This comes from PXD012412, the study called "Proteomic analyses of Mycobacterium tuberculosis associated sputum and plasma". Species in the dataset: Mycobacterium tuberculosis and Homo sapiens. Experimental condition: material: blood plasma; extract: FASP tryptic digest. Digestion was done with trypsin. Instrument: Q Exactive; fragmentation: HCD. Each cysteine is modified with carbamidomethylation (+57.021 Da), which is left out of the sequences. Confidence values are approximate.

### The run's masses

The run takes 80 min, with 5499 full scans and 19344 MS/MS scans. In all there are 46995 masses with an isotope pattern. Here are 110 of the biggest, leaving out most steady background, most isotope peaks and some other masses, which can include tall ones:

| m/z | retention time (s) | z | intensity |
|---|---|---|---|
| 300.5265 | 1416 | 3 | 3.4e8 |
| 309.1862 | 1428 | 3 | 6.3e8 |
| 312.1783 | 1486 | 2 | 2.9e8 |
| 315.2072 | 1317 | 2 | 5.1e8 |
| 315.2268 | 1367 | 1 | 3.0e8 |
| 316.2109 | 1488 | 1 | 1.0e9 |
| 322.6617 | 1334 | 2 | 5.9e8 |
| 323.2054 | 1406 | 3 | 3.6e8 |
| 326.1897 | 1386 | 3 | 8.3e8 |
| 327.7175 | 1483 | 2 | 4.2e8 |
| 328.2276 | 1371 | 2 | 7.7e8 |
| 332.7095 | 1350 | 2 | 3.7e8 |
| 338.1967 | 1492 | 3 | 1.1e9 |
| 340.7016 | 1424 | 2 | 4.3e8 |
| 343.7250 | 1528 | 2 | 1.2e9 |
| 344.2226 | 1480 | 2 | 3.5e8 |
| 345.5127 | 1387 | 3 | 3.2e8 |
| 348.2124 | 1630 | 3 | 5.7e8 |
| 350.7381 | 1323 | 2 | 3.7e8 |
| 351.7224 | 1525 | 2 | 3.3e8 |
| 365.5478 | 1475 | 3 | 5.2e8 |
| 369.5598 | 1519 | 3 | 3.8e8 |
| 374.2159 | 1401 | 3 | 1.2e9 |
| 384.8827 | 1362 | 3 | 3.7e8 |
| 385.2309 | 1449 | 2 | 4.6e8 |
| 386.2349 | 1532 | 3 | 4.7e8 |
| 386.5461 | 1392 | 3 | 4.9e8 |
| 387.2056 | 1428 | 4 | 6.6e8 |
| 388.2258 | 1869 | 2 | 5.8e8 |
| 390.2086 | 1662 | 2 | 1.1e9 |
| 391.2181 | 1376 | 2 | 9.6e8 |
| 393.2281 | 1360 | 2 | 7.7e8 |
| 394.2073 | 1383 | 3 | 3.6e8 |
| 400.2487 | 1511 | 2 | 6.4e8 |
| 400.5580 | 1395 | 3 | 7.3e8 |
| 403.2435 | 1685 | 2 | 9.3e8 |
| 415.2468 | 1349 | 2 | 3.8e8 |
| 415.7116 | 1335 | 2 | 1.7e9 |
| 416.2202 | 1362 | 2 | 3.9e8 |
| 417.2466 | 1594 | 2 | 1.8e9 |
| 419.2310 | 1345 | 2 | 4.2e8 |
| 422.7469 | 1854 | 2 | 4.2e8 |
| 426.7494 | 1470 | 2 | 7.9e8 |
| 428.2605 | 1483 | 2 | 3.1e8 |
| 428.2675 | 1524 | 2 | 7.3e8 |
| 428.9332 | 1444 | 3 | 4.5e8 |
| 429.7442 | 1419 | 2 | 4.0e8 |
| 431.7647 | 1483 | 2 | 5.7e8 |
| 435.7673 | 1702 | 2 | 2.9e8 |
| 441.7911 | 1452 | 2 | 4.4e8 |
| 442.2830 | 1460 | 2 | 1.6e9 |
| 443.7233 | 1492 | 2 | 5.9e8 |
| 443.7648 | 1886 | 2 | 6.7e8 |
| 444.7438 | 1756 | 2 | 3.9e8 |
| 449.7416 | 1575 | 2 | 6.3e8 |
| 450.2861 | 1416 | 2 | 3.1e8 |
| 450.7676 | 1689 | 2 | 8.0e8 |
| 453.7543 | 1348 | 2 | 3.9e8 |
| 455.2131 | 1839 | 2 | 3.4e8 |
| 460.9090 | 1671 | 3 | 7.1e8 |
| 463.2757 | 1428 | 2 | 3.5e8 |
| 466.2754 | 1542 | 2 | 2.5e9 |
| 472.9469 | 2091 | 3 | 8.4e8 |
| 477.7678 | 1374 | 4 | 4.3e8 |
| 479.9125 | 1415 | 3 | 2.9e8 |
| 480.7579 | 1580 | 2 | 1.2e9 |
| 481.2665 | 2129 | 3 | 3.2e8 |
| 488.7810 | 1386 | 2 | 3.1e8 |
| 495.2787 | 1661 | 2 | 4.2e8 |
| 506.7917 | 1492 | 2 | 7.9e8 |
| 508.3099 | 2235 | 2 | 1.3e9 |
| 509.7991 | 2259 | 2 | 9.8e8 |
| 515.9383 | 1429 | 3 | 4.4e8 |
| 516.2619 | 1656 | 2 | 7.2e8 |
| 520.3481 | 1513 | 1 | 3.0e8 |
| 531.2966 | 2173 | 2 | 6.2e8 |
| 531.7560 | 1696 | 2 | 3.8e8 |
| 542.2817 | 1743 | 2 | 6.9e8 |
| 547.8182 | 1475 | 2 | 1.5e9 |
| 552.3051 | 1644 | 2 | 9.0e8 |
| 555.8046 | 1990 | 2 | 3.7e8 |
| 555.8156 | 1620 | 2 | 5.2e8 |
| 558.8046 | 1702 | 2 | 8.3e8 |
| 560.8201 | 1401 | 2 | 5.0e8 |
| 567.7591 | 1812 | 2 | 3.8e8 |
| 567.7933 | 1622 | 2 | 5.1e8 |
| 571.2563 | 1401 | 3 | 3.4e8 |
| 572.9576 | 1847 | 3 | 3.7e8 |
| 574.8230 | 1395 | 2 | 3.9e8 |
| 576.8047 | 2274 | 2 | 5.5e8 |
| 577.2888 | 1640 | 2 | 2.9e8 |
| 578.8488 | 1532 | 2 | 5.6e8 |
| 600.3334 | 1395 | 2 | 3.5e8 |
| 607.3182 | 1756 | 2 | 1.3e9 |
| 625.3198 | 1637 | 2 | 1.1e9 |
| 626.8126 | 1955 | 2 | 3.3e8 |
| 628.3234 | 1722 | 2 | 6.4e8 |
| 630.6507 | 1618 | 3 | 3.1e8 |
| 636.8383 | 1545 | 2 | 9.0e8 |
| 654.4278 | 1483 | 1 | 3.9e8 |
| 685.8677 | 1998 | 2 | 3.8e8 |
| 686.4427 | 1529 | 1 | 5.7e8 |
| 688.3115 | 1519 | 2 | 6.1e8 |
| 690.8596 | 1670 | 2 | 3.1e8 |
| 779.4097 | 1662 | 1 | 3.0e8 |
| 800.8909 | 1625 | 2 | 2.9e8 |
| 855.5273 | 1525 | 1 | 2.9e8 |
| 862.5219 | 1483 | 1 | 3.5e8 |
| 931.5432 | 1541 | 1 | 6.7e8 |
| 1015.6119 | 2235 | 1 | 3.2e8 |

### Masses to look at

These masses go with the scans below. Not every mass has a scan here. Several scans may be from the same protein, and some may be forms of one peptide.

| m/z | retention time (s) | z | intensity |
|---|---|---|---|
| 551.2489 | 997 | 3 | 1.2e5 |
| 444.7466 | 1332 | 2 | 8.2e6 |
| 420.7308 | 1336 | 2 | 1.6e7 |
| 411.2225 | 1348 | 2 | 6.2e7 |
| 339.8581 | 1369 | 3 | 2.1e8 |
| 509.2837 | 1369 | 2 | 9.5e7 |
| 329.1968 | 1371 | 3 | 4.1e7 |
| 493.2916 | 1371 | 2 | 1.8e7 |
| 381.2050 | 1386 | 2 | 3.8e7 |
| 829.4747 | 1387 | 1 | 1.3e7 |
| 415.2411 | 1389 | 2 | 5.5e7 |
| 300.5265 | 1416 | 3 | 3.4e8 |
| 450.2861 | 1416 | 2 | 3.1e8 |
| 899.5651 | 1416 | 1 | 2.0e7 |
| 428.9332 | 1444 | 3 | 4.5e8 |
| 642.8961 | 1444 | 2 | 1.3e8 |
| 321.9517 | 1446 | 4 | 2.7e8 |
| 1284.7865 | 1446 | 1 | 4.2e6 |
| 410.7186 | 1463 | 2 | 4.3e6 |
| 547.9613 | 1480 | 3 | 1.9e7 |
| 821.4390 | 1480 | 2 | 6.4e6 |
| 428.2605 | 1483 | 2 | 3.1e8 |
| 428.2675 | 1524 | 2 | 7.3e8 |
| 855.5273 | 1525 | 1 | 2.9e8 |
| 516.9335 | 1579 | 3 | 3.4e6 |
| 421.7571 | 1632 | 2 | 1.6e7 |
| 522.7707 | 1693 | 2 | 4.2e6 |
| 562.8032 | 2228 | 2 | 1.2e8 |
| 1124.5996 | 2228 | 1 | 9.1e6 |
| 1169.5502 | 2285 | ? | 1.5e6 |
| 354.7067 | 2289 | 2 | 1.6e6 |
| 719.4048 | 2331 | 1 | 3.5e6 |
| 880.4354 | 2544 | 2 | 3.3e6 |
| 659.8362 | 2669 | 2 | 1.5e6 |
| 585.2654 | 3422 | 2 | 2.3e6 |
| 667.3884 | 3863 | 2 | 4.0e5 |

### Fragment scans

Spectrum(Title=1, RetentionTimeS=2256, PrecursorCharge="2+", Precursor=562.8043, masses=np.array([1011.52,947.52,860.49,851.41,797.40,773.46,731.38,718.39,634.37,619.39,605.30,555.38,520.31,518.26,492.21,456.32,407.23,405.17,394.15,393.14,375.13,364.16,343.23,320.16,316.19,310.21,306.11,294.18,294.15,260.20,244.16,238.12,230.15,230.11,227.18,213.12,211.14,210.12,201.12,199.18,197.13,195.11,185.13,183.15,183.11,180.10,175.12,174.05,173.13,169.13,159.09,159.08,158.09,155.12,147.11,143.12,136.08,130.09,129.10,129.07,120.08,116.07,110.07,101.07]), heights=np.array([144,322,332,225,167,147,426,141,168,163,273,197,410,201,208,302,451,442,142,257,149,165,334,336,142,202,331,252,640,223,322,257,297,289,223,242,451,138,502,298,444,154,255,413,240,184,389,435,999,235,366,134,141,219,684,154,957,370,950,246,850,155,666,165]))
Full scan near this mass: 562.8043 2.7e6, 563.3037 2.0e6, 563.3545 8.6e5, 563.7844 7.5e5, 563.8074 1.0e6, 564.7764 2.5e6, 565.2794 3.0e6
Assignment: LSSW(+31.99)VLLM(+15.99)K - fairly high, 85%
Protein: Alpha-1-antitrypsin (SERPINA1, P01009)
What each peak is: {"147.11": "y1", "294.15": "y2", "407.23": "y3", "520.31": "y4", "619.39": "y5", "1011.52": "y8", "201.12": "b2", "605.30": "b5", "718.39": "b6", "129.10": "y1-H2O", "130.09": "y1-NH3", "230.15": "y2-CH4SO", "343.23": "y3-CH4SO", "456.32": "y4-CH4SO", "555.38": "y5-CH4SO", "773.46": "y6-CH4SO", "860.49": "y7-CH4SO", "947.52": "y8-CH4SO", "183.11": "b2-H2O", "173.13": "a2", "375.13": "internal SSW(+31.99)-H2O", "393.14": "internal SSW(+31.99)", "405.17": "internal SW(+31.99)V", "492.21": "internal SSW(+31.99)V", "518.26": "internal SW(+31.99)VL", "159.09": "imm W"}

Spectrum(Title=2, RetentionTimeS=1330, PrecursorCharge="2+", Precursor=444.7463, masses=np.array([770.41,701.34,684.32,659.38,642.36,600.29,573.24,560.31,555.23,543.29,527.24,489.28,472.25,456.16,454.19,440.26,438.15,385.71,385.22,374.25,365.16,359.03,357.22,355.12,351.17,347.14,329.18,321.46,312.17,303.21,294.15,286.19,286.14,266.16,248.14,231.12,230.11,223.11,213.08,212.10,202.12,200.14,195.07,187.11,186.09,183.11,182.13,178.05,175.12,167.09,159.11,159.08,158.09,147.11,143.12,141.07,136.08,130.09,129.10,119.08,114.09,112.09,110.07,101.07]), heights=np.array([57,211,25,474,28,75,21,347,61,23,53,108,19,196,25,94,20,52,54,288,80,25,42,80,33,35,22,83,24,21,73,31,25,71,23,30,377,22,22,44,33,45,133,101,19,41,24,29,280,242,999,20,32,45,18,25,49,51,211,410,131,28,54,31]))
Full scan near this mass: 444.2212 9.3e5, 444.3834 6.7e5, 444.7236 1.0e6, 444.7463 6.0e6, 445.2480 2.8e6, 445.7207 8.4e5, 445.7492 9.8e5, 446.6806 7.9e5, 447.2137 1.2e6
Assignment: TQVADAKR - high, 99%
Protein: Inter-alpha-trypsin inhibitor heavy chain H2 (ITIH2, P19823)
What each peak is: {"175.12": "y1", "303.21": "y2", "374.25": "y3", "489.28": "y4", "560.31": "y5", "659.38": "y6", "230.11": "b2", "329.18": "b3", "158.09": "y1-NH3", "286.19": "y2-NH3", "357.22": "y3-NH3", "472.25": "y4-NH3", "543.29": "y5-NH3", "642.36": "y6-NH3", "770.41": "y7-NH3", "385.22": "y7-H2O++", "385.71": "y7-NH3++", "212.10": "b2-H2O", "213.08": "b2-NH3", "202.12": "a2", "286.14": "internal VAD", "101.07": "imm Q", "112.09": "imm R-NH3"}

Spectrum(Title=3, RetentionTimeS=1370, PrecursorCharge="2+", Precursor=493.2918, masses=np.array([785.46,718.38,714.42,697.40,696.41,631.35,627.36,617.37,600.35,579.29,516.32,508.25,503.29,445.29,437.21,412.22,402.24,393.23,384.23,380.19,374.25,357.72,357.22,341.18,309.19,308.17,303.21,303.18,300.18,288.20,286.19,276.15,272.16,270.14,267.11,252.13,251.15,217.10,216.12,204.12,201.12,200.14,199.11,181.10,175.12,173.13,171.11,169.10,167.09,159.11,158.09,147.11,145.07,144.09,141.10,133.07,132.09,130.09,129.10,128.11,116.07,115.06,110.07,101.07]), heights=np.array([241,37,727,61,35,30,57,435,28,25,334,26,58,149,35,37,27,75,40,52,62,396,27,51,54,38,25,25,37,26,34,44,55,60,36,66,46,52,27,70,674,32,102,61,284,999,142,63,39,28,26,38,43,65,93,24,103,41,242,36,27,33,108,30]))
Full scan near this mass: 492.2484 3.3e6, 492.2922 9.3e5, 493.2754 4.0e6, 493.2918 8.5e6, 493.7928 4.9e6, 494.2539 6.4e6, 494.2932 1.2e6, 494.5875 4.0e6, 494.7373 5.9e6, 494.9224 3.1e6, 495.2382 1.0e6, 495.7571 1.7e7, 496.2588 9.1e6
Assignment: SLAPTAAAKR - high, 99%
Protein: Inter-alpha-trypsin inhibitor heavy chain H2 (ITIH2, P19823)
What each peak is: {"175.12": "y1", "303.21": "y2", "374.25": "y3", "445.29": "y4", "516.32": "y5", "617.37": "y6", "309.19": "y6++", "714.42": "y7", "357.72": "y7++", "785.46": "y8", "393.23": "y8++", "201.12": "b2", "272.16": "b3", "158.09": "y1-NH3", "286.19": "y2-NH3", "357.22": "y3-NH3", "600.35": "y6-NH3", "300.18": "y6-H2O++", "696.41": "y7-H2O", "697.40": "y7-NH3", "384.23": "y8-H2O++", "173.13": "a2", "141.10": "internal AP-CO", "169.10": "internal AP", "171.11": "internal PT-CO", "181.10": "internal PT-H2O", "199.11": "internal PT", "200.14": "internal AK", "252.13": "internal APT-H2O", "270.14": "internal APT", "341.18": "internal APTA", "412.22": "internal PTAAA"}

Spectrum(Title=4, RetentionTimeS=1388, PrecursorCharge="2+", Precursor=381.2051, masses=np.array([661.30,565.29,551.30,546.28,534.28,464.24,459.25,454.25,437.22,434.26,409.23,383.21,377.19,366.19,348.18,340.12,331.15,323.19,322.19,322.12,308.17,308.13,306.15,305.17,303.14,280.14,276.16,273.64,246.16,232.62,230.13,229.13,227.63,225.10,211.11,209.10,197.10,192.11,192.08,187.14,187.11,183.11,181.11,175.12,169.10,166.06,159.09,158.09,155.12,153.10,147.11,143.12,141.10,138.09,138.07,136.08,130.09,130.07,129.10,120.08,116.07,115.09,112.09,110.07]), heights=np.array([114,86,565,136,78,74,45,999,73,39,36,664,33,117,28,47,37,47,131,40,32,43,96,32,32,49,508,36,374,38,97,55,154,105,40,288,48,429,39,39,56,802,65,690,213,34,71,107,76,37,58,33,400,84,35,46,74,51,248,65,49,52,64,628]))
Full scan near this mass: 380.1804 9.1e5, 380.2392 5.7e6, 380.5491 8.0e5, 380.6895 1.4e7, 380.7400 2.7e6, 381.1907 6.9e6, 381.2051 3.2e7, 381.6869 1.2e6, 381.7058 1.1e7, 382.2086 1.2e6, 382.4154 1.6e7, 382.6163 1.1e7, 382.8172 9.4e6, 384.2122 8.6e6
Assignment: (-17.03)-QVPAHAR - high, 99%
Protein: Complement factor B (CFB, P00751)
What each peak is: {"175.12": "y1", "246.16": "y2", "383.21": "y3", "454.25": "y4", "227.63": "y4++", "551.30": "y5", "276.16": "y5++", "211.11": "b2", "158.09": "y1-NH3", "229.13": "y2-NH3", "366.19": "y3-NH3", "437.22": "y4-NH3", "534.28": "y5-NH3", "183.11": "a2", "141.10": "internal PA-CO", "169.10": "internal PA", "181.11": "internal AH-CO", "209.10": "internal AH", "280.14": "internal AHA", "306.15": "internal PAH", "377.19": "internal PAHA", "110.07": "imm H", "112.09": "imm R-NH3"}

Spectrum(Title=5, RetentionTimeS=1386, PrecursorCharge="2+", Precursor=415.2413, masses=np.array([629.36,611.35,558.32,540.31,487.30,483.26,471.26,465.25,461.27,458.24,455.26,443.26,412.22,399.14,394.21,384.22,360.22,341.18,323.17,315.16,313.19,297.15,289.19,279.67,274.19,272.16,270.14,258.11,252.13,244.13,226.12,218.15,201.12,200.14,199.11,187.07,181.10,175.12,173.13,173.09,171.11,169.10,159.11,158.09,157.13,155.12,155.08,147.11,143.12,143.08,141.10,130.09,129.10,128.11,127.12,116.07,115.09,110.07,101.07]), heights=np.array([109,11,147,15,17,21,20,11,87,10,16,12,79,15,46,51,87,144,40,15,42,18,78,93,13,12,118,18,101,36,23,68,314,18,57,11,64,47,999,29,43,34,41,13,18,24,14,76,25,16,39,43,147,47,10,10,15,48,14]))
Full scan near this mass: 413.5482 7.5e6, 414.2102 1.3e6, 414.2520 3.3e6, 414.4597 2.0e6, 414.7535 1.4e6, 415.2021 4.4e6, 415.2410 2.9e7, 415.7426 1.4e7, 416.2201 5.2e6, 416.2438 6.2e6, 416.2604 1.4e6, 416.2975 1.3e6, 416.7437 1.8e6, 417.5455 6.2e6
Against scan 3, this peptide measures about 156.10 Da lighter. Recurring here: that scan's b2 and b3. Shifted by that mass: that scan's y2 to 147.11 (y1 here), y3 to 218.15 (y2 here), y4 to 289.19 (y3 here), y5 to 360.22 (y4 here), y6 to 461.27 (y5 here).
Assignment: SLAPTAAAK - high, 99%
Protein: Inter-alpha-trypsin inhibitor heavy chain H2 (ITIH2, P19823)
What each peak is: {"147.11": "y1", "218.15": "y2", "289.19": "y3", "360.22": "y4", "461.27": "y5", "558.32": "y6", "279.67": "y6++", "629.36": "y7", "201.12": "b2", "272.16": "b3", "129.10": "y1-H2O", "130.09": "y1-NH3", "200.14": "y2-H2O", "443.26": "y5-H2O", "540.31": "y6-H2O", "611.35": "y7-H2O", "173.13": "a2", "115.09": "internal AA-CO", "141.10": "internal AP-CO", "143.08": "internal AA", "155.08": "internal TA-H2O", "169.10": "internal AP", "171.11": "internal PT-CO", "173.09": "internal TA", "181.10": "internal PT-H2O", "199.11": "internal PT", "226.12": "internal TAA-H2O", "244.13": "internal TAA", "252.13": "internal APT-H2O", "270.14": "internal APT", "315.16": "internal TAAA", "341.18": "internal APTA", "412.22": "internal PTAAA"}

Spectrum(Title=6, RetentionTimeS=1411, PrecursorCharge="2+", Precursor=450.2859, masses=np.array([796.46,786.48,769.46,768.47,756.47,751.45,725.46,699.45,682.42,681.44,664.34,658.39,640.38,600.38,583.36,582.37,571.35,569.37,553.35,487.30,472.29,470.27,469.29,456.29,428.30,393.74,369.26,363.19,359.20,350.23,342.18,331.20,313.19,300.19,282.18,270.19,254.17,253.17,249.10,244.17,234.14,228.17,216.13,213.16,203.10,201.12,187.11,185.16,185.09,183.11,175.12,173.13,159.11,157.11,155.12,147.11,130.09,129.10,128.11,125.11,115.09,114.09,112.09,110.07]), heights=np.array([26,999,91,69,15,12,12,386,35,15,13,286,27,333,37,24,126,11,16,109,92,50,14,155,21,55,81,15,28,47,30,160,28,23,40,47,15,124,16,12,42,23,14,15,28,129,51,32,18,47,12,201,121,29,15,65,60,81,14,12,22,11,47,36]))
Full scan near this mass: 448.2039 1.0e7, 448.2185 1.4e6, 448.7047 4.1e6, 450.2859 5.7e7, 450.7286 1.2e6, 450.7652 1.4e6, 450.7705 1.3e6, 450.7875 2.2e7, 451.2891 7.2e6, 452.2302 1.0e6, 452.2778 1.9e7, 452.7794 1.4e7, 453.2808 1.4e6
Assignment: ISVIRPSK - high, 99%
Protein: Complement factor B (CFB, P00751)
What each peak is: {"147.11": "y1", "234.14": "y2", "331.20": "y3", "487.30": "y4", "600.38": "y5", "699.45": "y6", "350.23": "y6++", "786.48": "y7", "393.74": "y7++", "201.12": "b2", "300.19": "b3", "569.37": "b5", "129.10": "y1-H2O", "130.09": "y1-NH3", "216.13": "y2-H2O", "313.19": "y3-H2O", "469.29": "y4-H2O", "470.27": "y4-NH3", "582.37": "y5-H2O", "583.36": "y5-NH3", "681.44": "y6-H2O", "682.42": "y6-NH3", "768.47": "y7-H2O", "769.46": "y7-NH3", "183.11": "b2-H2O", "282.18": "b3-H2O", "173.13": "a2", "159.11": "internal SV-CO", "185.09": "internal PS", "185.16": "internal VI-CO", "187.11": "internal SV", "213.16": "internal VI", "270.19": "internal IR", "369.26": "internal VIR", "456.29": "internal SVIR", "112.09": "imm R-NH3"}

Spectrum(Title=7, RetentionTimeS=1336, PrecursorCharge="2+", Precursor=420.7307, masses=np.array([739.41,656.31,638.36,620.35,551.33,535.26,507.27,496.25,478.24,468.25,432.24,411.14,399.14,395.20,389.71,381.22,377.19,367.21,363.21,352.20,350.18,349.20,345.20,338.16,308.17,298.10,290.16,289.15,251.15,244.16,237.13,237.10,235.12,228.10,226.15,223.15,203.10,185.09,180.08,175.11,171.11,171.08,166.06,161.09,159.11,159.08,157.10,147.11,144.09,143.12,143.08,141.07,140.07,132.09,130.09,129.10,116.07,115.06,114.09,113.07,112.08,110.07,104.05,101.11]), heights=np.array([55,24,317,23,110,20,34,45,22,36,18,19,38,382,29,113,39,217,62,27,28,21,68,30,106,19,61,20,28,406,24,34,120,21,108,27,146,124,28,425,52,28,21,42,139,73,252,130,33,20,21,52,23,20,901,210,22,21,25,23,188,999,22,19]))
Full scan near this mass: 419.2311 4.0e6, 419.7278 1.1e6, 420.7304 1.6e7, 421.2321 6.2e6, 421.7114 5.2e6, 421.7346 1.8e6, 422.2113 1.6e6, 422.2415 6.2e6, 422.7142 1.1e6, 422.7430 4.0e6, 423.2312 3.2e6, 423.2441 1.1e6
Assignment: TTSGIHPK - high, 99%
Protein: Platelet basic protein (PPBP, P02775)
What each peak is: {"147.11": "y1", "244.16": "y2", "381.22": "y3", "551.33": "y5", "638.36": "y6", "739.41": "y7", "203.10": "b2", "129.10": "y1-H2O", "130.09": "y1-NH3", "226.15": "y2-H2O", "363.21": "y3-H2O", "620.35": "y6-H2O", "185.09": "b2-H2O", "175.11": "a2", "143.12": "internal GI-CO", "171.11": "internal GI", "223.15": "internal IH-CO", "235.12": "internal HP", "251.15": "internal IH", "308.17": "internal GIH", "395.20": "internal SGIH", "101.11": "imm K", "110.07": "imm H"}

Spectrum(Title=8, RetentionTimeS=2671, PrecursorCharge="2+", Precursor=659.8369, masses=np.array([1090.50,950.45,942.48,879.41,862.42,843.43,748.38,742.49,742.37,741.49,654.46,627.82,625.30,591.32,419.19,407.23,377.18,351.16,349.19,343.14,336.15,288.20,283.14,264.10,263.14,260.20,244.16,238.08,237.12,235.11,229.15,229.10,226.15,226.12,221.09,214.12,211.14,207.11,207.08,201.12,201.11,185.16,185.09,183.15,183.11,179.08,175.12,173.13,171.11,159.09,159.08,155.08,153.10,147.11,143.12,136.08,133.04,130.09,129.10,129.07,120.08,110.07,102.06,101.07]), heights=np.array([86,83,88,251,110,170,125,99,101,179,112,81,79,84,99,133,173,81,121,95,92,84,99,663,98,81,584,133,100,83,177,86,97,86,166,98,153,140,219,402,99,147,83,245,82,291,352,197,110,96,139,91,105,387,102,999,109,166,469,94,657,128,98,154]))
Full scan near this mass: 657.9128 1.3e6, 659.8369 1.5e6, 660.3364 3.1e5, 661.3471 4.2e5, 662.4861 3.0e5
Assignment: (+43.01)-YGLVTYATYPK - fairly high, 85%
Protein: Complement factor B (CFB, P00751)
What each peak is: {"147.11": "y1", "244.16": "y2", "407.23": "y3", "742.37": "y6", "843.43": "y7", "942.48": "y8", "207.08": "b1", "264.10": "b2", "377.18": "b3", "129.10": "y1-H2O", "130.09": "y1-NH3", "226.15": "y2-H2O", "179.08": "a1", "349.19": "a3", "336.15": "internal TYA", "136.08": "imm Y"}

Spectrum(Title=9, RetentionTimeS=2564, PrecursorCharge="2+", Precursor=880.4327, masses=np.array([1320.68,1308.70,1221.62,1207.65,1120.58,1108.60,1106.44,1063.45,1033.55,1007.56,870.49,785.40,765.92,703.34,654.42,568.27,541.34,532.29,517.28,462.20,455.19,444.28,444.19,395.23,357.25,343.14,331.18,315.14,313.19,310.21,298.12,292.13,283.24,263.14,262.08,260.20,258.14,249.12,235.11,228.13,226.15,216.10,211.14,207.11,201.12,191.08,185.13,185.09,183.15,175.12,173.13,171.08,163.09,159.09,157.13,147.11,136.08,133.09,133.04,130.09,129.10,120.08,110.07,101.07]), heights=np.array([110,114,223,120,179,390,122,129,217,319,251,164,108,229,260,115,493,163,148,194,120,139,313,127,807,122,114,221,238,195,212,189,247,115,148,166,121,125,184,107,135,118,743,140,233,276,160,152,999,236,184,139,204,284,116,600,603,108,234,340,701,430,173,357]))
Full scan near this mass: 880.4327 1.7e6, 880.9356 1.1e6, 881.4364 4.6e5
Assignment: (+43.01)-FTCTVTHTDLPSPLK - fairly high, 90%
Protein: Immunoglobulin heavy constant mu (IGHM, P01871) (or a close relative)
What each peak is: {"147.11": "y1", "260.20": "y2", "357.25": "y3", "444.28": "y4", "541.34": "y5", "654.42": "y6", "870.49": "y8", "1007.56": "y9", "1108.60": "y10", "1207.65": "y11", "1308.70": "y12", "785.40": "y14++", "191.08": "b1", "292.13": "b2", "1106.44": "b9", "129.10": "y1-H2O", "130.09": "y1-NH3", "163.09": "a1", "395.23": "internal LPSP", "455.19": "internal THTD", "462.20": "internal TCTV", "110.07": "imm H", "120.08": "imm F", "133.04": "imm C(cam)"}

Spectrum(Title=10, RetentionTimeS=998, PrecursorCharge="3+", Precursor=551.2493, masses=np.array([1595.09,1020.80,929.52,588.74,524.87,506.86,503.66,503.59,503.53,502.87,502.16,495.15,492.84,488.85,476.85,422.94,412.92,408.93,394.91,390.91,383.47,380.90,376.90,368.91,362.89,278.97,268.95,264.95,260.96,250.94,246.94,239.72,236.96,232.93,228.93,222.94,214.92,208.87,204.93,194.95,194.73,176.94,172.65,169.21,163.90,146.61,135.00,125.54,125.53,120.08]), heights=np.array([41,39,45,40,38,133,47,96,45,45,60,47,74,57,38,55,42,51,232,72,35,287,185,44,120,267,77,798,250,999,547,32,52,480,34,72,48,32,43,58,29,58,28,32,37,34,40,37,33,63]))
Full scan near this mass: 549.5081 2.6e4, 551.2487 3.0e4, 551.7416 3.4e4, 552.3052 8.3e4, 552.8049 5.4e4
Assignment: unknown

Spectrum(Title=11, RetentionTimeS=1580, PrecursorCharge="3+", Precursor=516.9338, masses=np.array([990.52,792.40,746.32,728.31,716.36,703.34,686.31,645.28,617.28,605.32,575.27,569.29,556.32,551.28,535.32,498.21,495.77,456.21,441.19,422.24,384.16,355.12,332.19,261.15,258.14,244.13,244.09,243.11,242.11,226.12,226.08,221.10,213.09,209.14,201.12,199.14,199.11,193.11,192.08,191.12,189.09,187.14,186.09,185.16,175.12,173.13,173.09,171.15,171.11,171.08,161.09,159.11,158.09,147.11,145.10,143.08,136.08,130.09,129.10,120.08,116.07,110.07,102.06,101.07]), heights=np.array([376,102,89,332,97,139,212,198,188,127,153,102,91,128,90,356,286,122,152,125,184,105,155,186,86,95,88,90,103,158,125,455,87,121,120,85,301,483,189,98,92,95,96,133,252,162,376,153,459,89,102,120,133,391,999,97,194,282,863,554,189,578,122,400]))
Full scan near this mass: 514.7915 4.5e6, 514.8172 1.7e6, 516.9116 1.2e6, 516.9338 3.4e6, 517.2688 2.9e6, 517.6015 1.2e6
Assignment: TASTPTPDDKLFQK - fairly high, 90%
Protein: Carboxypeptidase N catalytic chain (CPN1, P15169)
What each peak is: {"147.11": "y1", "422.24": "y3", "535.32": "y4", "990.52": "y8", "495.77": "y8++", "173.09": "b2", "129.10": "y1-H2O", "130.09": "y1-NH3", "258.14": "y2-NH3", "242.11": "b3-H2O", "145.10": "a2", "456.21": "internal PDDK", "569.29": "internal PDDKL", "716.36": "internal PDDKLF", "101.07": "imm Q", "120.08": "imm F"}

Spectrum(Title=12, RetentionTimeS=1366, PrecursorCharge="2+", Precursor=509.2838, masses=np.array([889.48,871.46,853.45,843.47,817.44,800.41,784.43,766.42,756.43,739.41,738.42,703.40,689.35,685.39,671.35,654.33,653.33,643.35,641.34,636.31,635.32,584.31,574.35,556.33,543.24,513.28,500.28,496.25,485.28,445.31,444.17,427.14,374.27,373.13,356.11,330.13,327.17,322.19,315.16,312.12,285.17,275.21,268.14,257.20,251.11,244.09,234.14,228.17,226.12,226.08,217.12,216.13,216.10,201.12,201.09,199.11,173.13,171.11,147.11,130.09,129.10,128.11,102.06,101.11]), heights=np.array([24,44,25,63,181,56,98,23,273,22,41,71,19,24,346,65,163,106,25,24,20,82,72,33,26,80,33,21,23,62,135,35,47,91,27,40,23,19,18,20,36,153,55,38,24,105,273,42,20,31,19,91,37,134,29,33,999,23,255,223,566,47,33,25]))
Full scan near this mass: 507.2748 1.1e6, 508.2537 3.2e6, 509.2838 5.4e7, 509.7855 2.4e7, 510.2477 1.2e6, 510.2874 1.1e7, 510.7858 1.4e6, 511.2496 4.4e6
Assignment: QRVEASISK - fairly high, 90%
Protein: Complement C4-B (C4B, P0C0L5) (or a close relative)
What each peak is: {"147.11": "y1", "234.14": "y2", "285.17": "b2", "513.28": "b4", "584.31": "b5", "671.35": "b6", "784.43": "b7", "871.46": "b8", "129.10": "y1-H2O", "130.09": "y1-NH3", "216.13": "y2-H2O", "217.12": "y2-NH3", "268.14": "b2-NH3", "496.25": "b4-NH3", "653.33": "b6-H2O", "327.17": "b6-H2O++", "766.42": "b7-H2O", "853.45": "b8-H2O", "485.28": "a4", "643.35": "a6", "756.43": "a7", "843.47": "a8", "500.28": "precursor-H2O++", "101.11": "imm K", "102.06": "imm E"}

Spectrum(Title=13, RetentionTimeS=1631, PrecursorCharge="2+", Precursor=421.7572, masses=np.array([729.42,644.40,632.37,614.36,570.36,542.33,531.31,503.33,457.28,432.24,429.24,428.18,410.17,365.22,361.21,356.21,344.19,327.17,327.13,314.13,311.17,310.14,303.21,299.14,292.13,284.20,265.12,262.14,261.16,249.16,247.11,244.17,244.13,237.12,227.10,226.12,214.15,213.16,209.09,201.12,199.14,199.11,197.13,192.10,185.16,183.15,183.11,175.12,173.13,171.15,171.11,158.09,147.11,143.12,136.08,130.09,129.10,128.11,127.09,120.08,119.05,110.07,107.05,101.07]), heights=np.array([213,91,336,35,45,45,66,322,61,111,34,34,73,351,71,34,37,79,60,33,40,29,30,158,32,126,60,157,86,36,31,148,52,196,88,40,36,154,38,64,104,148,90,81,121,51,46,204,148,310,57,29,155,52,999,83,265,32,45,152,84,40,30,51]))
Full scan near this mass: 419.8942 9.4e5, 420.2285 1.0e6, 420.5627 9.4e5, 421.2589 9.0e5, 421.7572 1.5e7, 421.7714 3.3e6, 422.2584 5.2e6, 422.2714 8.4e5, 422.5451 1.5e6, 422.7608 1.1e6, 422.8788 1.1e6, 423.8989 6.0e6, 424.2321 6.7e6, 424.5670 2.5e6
Assignment: unidentified

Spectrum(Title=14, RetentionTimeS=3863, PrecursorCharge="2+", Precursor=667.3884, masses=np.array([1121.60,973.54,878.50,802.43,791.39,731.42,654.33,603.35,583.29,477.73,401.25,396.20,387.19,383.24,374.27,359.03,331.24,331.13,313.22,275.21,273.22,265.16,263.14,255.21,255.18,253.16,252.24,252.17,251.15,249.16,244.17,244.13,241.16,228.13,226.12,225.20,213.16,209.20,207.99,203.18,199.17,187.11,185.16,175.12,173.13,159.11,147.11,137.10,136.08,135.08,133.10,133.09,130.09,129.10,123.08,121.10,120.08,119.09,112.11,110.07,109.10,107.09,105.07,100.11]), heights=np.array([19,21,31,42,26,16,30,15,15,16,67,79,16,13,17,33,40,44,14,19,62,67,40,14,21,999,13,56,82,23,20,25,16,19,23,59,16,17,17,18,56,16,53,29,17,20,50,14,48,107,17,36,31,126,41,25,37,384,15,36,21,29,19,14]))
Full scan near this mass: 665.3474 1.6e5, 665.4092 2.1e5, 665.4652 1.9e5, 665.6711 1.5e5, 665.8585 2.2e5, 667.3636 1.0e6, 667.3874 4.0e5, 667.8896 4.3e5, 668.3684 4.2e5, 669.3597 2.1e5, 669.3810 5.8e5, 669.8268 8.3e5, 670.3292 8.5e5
Assignment: LVDKFLEDVKK - fairly high, 90%
Protein: Alpha-1-antitrypsin (SERPINA1, P01009)
What each peak is: {"147.11": "y1", "275.21": "y2", "374.27": "y3", "731.42": "y6", "878.50": "y7", "1121.60": "y9", "213.16": "b2", "603.35": "b5", "129.10": "y1-H2O", "130.09": "y1-NH3", "185.16": "a2", "120.08": "imm F"}

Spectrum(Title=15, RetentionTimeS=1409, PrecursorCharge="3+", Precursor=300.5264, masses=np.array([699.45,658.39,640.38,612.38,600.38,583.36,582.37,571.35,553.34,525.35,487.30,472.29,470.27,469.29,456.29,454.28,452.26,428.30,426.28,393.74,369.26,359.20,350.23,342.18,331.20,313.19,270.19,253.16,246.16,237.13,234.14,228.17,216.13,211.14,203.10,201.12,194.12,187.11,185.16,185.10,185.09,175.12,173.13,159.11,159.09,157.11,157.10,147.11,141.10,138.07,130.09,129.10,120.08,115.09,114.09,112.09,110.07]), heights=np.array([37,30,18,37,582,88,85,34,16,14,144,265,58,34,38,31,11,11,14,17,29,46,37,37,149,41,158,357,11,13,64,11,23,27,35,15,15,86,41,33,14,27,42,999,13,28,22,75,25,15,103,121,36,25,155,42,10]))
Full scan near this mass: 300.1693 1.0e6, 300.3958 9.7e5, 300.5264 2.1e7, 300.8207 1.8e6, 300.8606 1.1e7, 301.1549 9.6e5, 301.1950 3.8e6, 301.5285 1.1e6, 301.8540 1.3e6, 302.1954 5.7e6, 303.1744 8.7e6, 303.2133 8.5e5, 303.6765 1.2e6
The same neutral mass as scan 6, at another charge and at about the same time. The peaks in common include scan 6's y1, y2, y3, y4, y5, y6, y6++ and y7++.
Assignment: ISVIRPSK - high, 99%
Protein: Complement factor B (CFB, P00751)
What each peak is: {"147.11": "y1", "234.14": "y2", "331.20": "y3", "487.30": "y4", "600.38": "y5", "699.45": "y6", "350.23": "y6++", "393.74": "y7++", "201.12": "b2", "129.10": "y1-H2O", "130.09": "y1-NH3", "216.13": "y2-H2O", "313.19": "y3-H2O", "157.10": "y3-H2O++", "469.29": "y4-H2O", "470.27": "y4-NH3", "582.37": "y5-H2O", "583.36": "y5-NH3", "173.13": "a2", "369.26": "internal VIR", "454.28": "internal IRPS", "456.29": "internal SVIR", "112.09": "imm R-NH3"}

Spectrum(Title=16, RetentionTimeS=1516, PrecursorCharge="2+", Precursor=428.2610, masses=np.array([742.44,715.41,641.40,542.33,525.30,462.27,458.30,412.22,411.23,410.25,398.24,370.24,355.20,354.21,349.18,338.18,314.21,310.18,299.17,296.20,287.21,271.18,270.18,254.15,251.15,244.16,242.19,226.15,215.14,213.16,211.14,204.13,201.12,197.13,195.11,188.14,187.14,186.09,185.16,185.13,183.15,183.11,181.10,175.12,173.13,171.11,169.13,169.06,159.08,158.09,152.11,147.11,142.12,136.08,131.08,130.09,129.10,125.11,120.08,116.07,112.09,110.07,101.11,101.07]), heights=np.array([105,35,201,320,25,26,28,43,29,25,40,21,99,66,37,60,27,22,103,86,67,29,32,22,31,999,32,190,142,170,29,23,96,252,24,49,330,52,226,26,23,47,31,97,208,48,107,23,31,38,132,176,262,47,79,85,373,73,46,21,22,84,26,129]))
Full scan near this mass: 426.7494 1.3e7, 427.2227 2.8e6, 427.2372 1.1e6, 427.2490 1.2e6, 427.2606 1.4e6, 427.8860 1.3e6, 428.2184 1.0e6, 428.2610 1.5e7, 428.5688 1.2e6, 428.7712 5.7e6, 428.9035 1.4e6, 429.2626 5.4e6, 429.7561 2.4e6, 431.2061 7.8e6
Assignment: (+43.01)-SPLAIRR - very low, 25%; ALQNLAPK isolated at M+1 - very low, 20%
Protein: Serine/arginine repetitive matrix protein 2 (SRRM2, Q9UQ35) (or a close relative), if the peptide is right
What each peak is, assuming the first: {"175.12": "y1", "412.22": "b4", "525.30": "b5", "158.09": "y1-NH3", "112.09": "imm R-NH3"}

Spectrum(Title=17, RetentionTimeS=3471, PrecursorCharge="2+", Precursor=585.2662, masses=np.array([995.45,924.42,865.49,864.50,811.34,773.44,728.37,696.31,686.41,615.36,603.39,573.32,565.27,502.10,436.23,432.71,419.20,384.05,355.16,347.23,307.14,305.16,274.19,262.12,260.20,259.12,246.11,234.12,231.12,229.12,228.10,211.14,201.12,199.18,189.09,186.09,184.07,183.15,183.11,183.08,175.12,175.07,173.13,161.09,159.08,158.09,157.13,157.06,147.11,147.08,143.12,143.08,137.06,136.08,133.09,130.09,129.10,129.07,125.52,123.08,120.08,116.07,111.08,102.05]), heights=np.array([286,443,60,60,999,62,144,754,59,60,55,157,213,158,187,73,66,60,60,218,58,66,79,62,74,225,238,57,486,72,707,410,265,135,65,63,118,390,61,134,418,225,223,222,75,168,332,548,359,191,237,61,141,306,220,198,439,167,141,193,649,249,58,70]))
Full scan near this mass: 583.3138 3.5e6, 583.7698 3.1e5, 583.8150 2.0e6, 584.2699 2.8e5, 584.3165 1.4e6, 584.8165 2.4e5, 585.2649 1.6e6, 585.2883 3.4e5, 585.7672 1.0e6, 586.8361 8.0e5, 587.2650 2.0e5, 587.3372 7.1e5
Assignment: SSALDMENFR - high, 99%
Protein: Inter-alpha-trypsin inhibitor heavy chain H2 (ITIH2, P19823)
What each peak is: {"175.12": "y1", "436.23": "y3", "565.27": "y4", "696.31": "y5", "811.34": "y6", "924.42": "y7", "995.45": "y8", "175.07": "b2", "246.11": "b3", "158.09": "y1-NH3", "305.16": "y2-NH3", "419.20": "y3-NH3", "157.06": "b2-H2O", "228.10": "b3-H2O", "147.08": "a2", "159.08": "internal SA", "201.12": "internal LD-CO", "229.12": "internal LD", "234.12": "internal NF-CO", "262.12": "internal NF", "102.05": "imm E", "120.08": "imm F"}

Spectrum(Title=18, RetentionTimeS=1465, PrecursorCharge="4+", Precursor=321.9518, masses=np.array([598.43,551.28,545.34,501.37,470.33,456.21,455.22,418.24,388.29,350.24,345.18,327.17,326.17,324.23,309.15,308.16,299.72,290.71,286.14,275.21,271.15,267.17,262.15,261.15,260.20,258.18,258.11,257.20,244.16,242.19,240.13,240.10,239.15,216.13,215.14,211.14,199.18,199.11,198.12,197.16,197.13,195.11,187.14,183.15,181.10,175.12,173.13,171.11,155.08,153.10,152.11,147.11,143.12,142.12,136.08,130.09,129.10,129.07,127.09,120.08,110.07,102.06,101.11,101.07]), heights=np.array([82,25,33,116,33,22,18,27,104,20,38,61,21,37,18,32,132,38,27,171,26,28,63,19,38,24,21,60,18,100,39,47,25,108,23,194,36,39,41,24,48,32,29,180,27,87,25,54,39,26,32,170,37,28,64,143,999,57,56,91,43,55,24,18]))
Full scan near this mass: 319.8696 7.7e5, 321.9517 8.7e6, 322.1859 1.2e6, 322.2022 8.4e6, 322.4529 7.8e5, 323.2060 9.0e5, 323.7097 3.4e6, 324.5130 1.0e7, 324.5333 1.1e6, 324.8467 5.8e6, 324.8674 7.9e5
Assignment: SKEQLTPLIKK - high, 99%
Protein: Apolipoprotein A-II (APOA2, P02652)
What each peak is: {"147.11": "y1", "275.21": "y2", "388.29": "y3", "501.37": "y4", "598.43": "y5", "299.72": "y5++", "350.24": "y6++", "216.13": "b2", "345.18": "b3", "129.10": "y1-H2O", "130.09": "y1-NH3", "257.20": "y2-H2O", "258.18": "y2-NH3", "198.12": "b2-H2O", "199.11": "b2-NH3", "327.17": "b3-H2O", "455.22": "b4-H2O", "456.21": "b4-NH3", "324.23": "internal PLI", "101.07": "imm Q", "101.11": "imm K", "102.06": "imm E"}

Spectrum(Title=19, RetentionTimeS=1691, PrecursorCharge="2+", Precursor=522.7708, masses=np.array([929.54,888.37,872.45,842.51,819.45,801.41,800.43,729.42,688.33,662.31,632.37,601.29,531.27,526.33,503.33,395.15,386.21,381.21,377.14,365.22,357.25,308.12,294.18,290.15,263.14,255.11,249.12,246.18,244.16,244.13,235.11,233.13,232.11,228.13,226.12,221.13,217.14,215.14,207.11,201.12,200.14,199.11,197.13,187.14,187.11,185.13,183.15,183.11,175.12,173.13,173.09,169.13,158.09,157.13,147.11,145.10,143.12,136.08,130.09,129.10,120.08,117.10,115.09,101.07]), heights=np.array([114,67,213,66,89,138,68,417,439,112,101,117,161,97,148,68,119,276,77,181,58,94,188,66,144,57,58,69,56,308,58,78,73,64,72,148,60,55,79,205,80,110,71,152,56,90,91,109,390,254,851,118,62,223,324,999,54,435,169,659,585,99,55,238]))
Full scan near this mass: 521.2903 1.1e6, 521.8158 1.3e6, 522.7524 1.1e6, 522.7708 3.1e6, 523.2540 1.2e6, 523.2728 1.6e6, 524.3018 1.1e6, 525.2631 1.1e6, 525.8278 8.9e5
Assignment: TAAISGYSFK - high, 99%
Protein: Coagulation factor XI (F11, P03951)
What each peak is: {"147.11": "y1", "294.18": "y2", "381.21": "y3", "601.29": "y5", "688.33": "y6", "801.41": "y7", "872.45": "y8", "173.09": "b2", "244.13": "b3", "129.10": "y1-H2O", "130.09": "y1-NH3", "226.12": "b3-H2O", "145.10": "a2", "157.13": "internal AI-CO", "185.13": "internal AI", "207.11": "internal SF-CO", "235.11": "internal SF", "308.12": "internal SGY", "395.15": "internal SGYS", "120.08": "imm F", "136.08": "imm Y"}
Likely interfering peptide: ISLPESLKR [z=2] - y1 175.12, b2 201.12, y4 503.33, y5 632.37, y6 729.42, y7 842.51, y8 929.54

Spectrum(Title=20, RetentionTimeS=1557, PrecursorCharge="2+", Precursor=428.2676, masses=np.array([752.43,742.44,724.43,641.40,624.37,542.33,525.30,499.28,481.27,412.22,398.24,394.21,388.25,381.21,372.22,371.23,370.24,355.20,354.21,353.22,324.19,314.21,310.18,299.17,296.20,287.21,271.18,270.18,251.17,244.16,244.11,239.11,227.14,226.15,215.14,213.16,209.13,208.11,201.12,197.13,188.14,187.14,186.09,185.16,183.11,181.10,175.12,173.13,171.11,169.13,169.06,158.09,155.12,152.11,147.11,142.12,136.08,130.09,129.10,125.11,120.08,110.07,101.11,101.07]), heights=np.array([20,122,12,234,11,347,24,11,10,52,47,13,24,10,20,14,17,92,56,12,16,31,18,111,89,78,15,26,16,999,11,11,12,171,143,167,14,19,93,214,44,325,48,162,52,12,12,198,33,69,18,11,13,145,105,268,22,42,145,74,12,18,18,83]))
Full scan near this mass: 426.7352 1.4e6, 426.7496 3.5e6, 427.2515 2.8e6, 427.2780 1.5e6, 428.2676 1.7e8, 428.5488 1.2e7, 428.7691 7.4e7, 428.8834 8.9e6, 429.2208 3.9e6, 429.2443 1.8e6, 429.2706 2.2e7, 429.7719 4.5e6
Assignment: QGLTVLPK - high, 98%
Protein: Isoform 3 of Nuclear pore complex protein Nup153 (NUP153, P49790-3)
What each peak is: {"147.11": "y1", "244.16": "y2", "186.09": "b2", "299.17": "b3", "499.28": "b5", "129.10": "y1-H2O", "130.09": "y1-NH3", "226.15": "y2-H2O", "227.14": "y2-NH3", "270.18": "y5-H2O++", "169.06": "b2-NH3", "481.27": "b5-H2O", "101.07": "a1", "158.09": "a2", "271.18": "a3", "296.20": "internal LTV-H2O", "314.21": "internal LTV", "371.23": "internal GLTV", "101.11": "imm K"}

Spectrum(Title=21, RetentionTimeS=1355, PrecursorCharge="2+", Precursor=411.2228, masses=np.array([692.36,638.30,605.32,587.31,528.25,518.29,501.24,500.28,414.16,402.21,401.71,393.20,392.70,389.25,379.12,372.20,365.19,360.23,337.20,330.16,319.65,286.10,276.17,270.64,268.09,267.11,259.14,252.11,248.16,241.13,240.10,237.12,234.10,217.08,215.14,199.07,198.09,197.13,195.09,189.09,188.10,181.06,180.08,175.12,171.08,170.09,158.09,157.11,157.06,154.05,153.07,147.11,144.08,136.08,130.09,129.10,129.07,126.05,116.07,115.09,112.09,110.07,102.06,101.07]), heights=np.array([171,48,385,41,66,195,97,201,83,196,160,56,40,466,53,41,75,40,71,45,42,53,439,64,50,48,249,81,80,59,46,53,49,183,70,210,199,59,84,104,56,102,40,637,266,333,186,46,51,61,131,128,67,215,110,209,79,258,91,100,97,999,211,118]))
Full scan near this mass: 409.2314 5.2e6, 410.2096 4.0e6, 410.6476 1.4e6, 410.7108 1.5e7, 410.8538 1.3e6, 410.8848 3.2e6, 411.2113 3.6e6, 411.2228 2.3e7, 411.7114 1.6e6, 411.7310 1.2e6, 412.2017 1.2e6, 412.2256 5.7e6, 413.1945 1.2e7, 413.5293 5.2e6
Assignment: EIKESSK isolated at M+1 - very low, 30%; AGRSKM(+15.99)R - very low, 5%
Protein: Titin (TTN, Q8WZ42) (or a close relative), if the peptide is right
What each peak is, assuming the first: {"147.11": "y1", "500.28": "b4", "587.31": "b5", "129.10": "y1-H2O", "130.09": "y1-NH3", "337.20": "y6-H2O++", "102.06": "a1", "215.14": "a2", "402.21": "precursor-NH3++"}

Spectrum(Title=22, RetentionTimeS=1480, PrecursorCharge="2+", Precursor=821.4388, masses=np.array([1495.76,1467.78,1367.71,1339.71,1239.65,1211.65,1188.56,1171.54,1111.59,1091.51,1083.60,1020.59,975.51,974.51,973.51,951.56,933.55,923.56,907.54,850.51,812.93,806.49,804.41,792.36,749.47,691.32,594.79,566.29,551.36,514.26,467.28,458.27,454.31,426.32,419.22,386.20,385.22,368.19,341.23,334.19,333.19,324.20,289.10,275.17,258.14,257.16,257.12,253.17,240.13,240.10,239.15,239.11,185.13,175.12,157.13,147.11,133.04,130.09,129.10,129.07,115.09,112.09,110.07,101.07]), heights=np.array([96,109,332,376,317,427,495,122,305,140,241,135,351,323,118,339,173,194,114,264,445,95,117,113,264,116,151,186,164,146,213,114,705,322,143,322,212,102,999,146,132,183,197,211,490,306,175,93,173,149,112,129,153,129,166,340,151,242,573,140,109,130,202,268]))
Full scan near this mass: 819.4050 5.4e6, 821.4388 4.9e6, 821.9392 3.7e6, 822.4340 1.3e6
Assignment: ALRLPPTTTCQQQK - high, 99%
Protein: Complement factor B (CFB, P00751)
What each peak is: {"147.11": "y1", "275.17": "y2", "691.32": "y5", "792.36": "y6", "1091.51": "y9", "1188.56": "y10", "594.79": "y10++", "185.13": "b2", "341.23": "b3", "454.31": "b4", "551.36": "b5", "749.47": "b7", "850.51": "b8", "951.56": "b9", "1111.59": "b10", "1239.65": "b11", "1367.71": "b12", "1495.76": "b13", "129.10": "y1-H2O", "130.09": "y1-NH3", "257.16": "y2-H2O", "258.14": "y2-NH3", "385.22": "y3-H2O", "386.20": "y3-NH3", "514.26": "y4-NH3", "1171.54": "y10-NH3", "324.20": "b3-NH3", "933.55": "b9-H2O", "467.28": "b9-H2O++", "157.13": "a2", "426.32": "a4", "923.56": "a9", "1083.60": "a10", "1211.65": "a11", "1339.71": "a12", "1467.78": "a13", "812.93": "precursor-NH3++", "257.12": "internal QQ", "289.10": "internal CQ", "101.07": "imm Q", "112.09": "imm R-NH3", "133.04": "imm C(cam)"}

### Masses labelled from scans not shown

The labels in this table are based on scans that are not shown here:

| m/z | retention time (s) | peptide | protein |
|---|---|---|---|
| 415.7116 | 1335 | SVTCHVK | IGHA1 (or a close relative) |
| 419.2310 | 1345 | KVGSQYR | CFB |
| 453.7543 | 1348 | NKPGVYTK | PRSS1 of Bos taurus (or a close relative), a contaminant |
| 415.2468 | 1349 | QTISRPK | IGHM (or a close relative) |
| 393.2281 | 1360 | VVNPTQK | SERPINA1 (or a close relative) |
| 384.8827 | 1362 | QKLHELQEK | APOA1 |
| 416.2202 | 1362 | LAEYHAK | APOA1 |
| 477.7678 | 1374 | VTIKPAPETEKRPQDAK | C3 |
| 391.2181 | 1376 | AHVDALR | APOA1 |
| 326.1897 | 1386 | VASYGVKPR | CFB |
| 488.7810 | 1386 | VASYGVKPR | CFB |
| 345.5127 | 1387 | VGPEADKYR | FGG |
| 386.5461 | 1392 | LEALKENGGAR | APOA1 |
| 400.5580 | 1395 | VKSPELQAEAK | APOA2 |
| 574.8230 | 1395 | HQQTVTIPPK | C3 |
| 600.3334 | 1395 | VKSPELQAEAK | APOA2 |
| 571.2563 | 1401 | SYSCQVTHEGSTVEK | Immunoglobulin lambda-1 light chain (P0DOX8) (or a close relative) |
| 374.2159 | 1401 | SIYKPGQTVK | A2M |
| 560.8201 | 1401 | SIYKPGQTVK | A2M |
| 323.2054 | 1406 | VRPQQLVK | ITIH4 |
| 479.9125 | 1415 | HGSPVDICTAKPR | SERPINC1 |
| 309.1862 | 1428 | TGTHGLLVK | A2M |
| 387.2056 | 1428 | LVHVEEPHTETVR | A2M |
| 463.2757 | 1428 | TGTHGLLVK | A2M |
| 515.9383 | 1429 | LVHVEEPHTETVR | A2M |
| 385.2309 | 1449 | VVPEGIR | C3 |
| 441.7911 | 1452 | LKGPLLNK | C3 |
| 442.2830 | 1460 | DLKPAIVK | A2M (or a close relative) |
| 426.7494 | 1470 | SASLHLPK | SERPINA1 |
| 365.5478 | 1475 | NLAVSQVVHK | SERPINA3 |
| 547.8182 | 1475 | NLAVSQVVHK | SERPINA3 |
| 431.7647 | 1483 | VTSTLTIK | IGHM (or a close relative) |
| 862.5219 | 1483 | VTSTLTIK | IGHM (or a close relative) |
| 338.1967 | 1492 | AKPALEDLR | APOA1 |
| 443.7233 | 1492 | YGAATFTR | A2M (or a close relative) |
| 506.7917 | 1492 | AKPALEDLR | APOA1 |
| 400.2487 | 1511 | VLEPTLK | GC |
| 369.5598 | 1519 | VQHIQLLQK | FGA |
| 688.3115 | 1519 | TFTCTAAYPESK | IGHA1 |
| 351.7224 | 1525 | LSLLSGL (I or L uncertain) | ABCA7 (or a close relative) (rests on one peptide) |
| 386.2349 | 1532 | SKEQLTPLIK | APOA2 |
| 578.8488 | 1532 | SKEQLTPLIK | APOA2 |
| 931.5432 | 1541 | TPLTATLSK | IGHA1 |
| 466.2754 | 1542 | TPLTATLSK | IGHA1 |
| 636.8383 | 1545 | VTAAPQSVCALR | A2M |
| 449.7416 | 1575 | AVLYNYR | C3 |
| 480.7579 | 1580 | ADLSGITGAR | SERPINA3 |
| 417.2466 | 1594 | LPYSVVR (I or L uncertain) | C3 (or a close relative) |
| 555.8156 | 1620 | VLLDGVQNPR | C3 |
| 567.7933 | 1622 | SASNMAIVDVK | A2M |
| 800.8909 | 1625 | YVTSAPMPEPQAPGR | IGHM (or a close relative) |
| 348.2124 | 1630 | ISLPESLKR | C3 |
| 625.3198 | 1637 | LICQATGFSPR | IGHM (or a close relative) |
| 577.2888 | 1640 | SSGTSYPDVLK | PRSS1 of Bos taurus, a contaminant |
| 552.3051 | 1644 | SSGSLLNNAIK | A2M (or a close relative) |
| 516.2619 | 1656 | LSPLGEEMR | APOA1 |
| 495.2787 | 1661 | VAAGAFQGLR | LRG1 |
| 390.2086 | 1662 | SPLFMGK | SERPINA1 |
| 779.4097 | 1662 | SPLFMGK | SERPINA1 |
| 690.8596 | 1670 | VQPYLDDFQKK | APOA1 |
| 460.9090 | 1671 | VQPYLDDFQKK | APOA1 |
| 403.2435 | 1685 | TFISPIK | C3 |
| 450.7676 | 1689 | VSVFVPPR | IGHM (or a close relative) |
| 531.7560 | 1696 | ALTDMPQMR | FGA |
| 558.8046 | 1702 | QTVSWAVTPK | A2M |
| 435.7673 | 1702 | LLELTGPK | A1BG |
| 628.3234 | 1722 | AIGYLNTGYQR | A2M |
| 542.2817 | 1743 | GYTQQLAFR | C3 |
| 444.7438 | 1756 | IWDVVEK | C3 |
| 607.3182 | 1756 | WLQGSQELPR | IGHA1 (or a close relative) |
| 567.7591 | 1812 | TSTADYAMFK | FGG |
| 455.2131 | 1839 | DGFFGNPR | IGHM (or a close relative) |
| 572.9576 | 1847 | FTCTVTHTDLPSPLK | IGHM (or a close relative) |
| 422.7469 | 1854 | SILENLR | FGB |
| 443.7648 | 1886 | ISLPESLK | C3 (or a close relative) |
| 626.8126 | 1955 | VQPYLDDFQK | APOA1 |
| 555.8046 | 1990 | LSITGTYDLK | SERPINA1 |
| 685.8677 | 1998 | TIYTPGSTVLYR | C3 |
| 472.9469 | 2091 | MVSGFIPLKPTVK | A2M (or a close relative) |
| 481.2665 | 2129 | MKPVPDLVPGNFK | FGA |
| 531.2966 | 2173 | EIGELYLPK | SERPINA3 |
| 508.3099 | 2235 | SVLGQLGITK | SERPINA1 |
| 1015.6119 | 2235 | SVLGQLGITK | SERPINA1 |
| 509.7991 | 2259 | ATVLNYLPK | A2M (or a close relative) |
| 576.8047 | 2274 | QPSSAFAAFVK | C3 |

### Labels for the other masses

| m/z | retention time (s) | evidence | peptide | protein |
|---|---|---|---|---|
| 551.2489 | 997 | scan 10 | unknown | - |
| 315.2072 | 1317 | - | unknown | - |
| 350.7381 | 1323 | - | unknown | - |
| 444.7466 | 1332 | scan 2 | TQVADAKR | ITIH2 |
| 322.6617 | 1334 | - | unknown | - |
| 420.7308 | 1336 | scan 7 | TTSGIHPK | PPBP |
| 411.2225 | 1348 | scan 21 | EIKESSK isolated at M+1 (only a guess) | TTN (or a close relative), if the peptide is right |
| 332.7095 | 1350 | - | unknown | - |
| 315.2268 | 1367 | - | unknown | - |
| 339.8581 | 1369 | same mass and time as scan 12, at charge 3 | QRVEASISK | C4B (or a close relative) |
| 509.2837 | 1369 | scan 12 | QRVEASISK | C4B (or a close relative) |
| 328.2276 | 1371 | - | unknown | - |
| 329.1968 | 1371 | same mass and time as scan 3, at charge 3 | SLAPTAAAKR | ITIH2 |
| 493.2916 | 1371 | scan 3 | SLAPTAAAKR | ITIH2 |
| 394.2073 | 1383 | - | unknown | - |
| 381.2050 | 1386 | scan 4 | (-17.03)-QVPAHAR | CFB |
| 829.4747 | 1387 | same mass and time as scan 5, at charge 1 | SLAPTAAAK | ITIH2 |
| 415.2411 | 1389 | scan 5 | SLAPTAAAK | ITIH2 |
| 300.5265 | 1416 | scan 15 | ISVIRPSK | CFB |
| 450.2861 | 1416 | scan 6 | ISVIRPSK | CFB |
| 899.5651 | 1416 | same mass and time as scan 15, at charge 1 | ISVIRPSK | CFB |
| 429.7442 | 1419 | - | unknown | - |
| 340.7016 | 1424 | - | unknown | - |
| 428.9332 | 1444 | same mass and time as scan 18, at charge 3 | SKEQLTPLIKK | APOA2 |
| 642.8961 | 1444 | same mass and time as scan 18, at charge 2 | SKEQLTPLIKK | APOA2 |
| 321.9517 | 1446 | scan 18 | SKEQLTPLIKK | APOA2 |
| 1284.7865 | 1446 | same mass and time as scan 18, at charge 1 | SKEQLTPLIKK | APOA2 |
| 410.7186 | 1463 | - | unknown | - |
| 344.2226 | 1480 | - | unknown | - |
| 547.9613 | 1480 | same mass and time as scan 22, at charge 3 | ALRLPPTTTCQQQK | CFB |
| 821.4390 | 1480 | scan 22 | ALRLPPTTTCQQQK | CFB |
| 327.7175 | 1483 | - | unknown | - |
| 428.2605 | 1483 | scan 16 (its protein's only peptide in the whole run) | (+43.01)-SPLAIRR (only a guess) | SRRM2 (or a close relative), if the peptide is right (rests on one peptide) |
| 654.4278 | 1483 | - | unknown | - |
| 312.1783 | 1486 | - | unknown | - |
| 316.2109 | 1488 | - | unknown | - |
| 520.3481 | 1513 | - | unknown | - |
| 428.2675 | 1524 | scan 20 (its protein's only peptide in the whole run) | QGLTVLPK | NUP153 (rests on one peptide) |
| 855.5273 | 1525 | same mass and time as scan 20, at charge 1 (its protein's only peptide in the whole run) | QGLTVLPK | NUP153 (rests on one peptide) |
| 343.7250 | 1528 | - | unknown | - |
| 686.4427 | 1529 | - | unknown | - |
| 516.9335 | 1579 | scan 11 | TASTPTPDDKLFQK | CPN1 |
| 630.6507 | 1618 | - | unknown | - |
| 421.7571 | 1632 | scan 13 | unknown | - |
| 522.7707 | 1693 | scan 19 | TAAISGYSFK | F11 |
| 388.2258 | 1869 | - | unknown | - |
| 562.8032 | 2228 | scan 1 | LSSW(+31.99)VLLM(+15.99)K | SERPINA1 |
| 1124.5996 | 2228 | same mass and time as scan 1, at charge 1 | LSSW(+31.99)VLLM(+15.99)K | SERPINA1 |
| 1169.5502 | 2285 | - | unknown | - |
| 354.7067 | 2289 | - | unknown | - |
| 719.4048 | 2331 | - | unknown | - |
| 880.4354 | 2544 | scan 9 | (+43.01)-FTCTVTHTDLPSPLK | IGHM (or a close relative) |
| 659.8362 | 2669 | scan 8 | (+43.01)-YGLVTYATYPK | CFB |
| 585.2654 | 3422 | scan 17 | SSALDMENFR | ITIH2 |
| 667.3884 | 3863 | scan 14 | LVDKFLEDVKK | SERPINA1 |

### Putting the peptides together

- Scans 1 and 14: 2 peptides of Alpha-1-antitrypsin (SERPINA1, P01009). These scans cover residues 150-160 and 259-267 of its 418 residues.
- Scans 2, 3, 5 and 17: 4 peptides of Inter-alpha-trypsin inhibitor heavy chain H2 (ITIH2, P19823). These scans cover residues 157-166, 368-375 and 597-606 of its 946 residues.
- Scans 4, 6, 8, 15 and 22: 4 peptides of Complement factor B (CFB, P00751). These scans cover residues 309-319, 499-506, 606-619 and 733-739 of its 764 residues.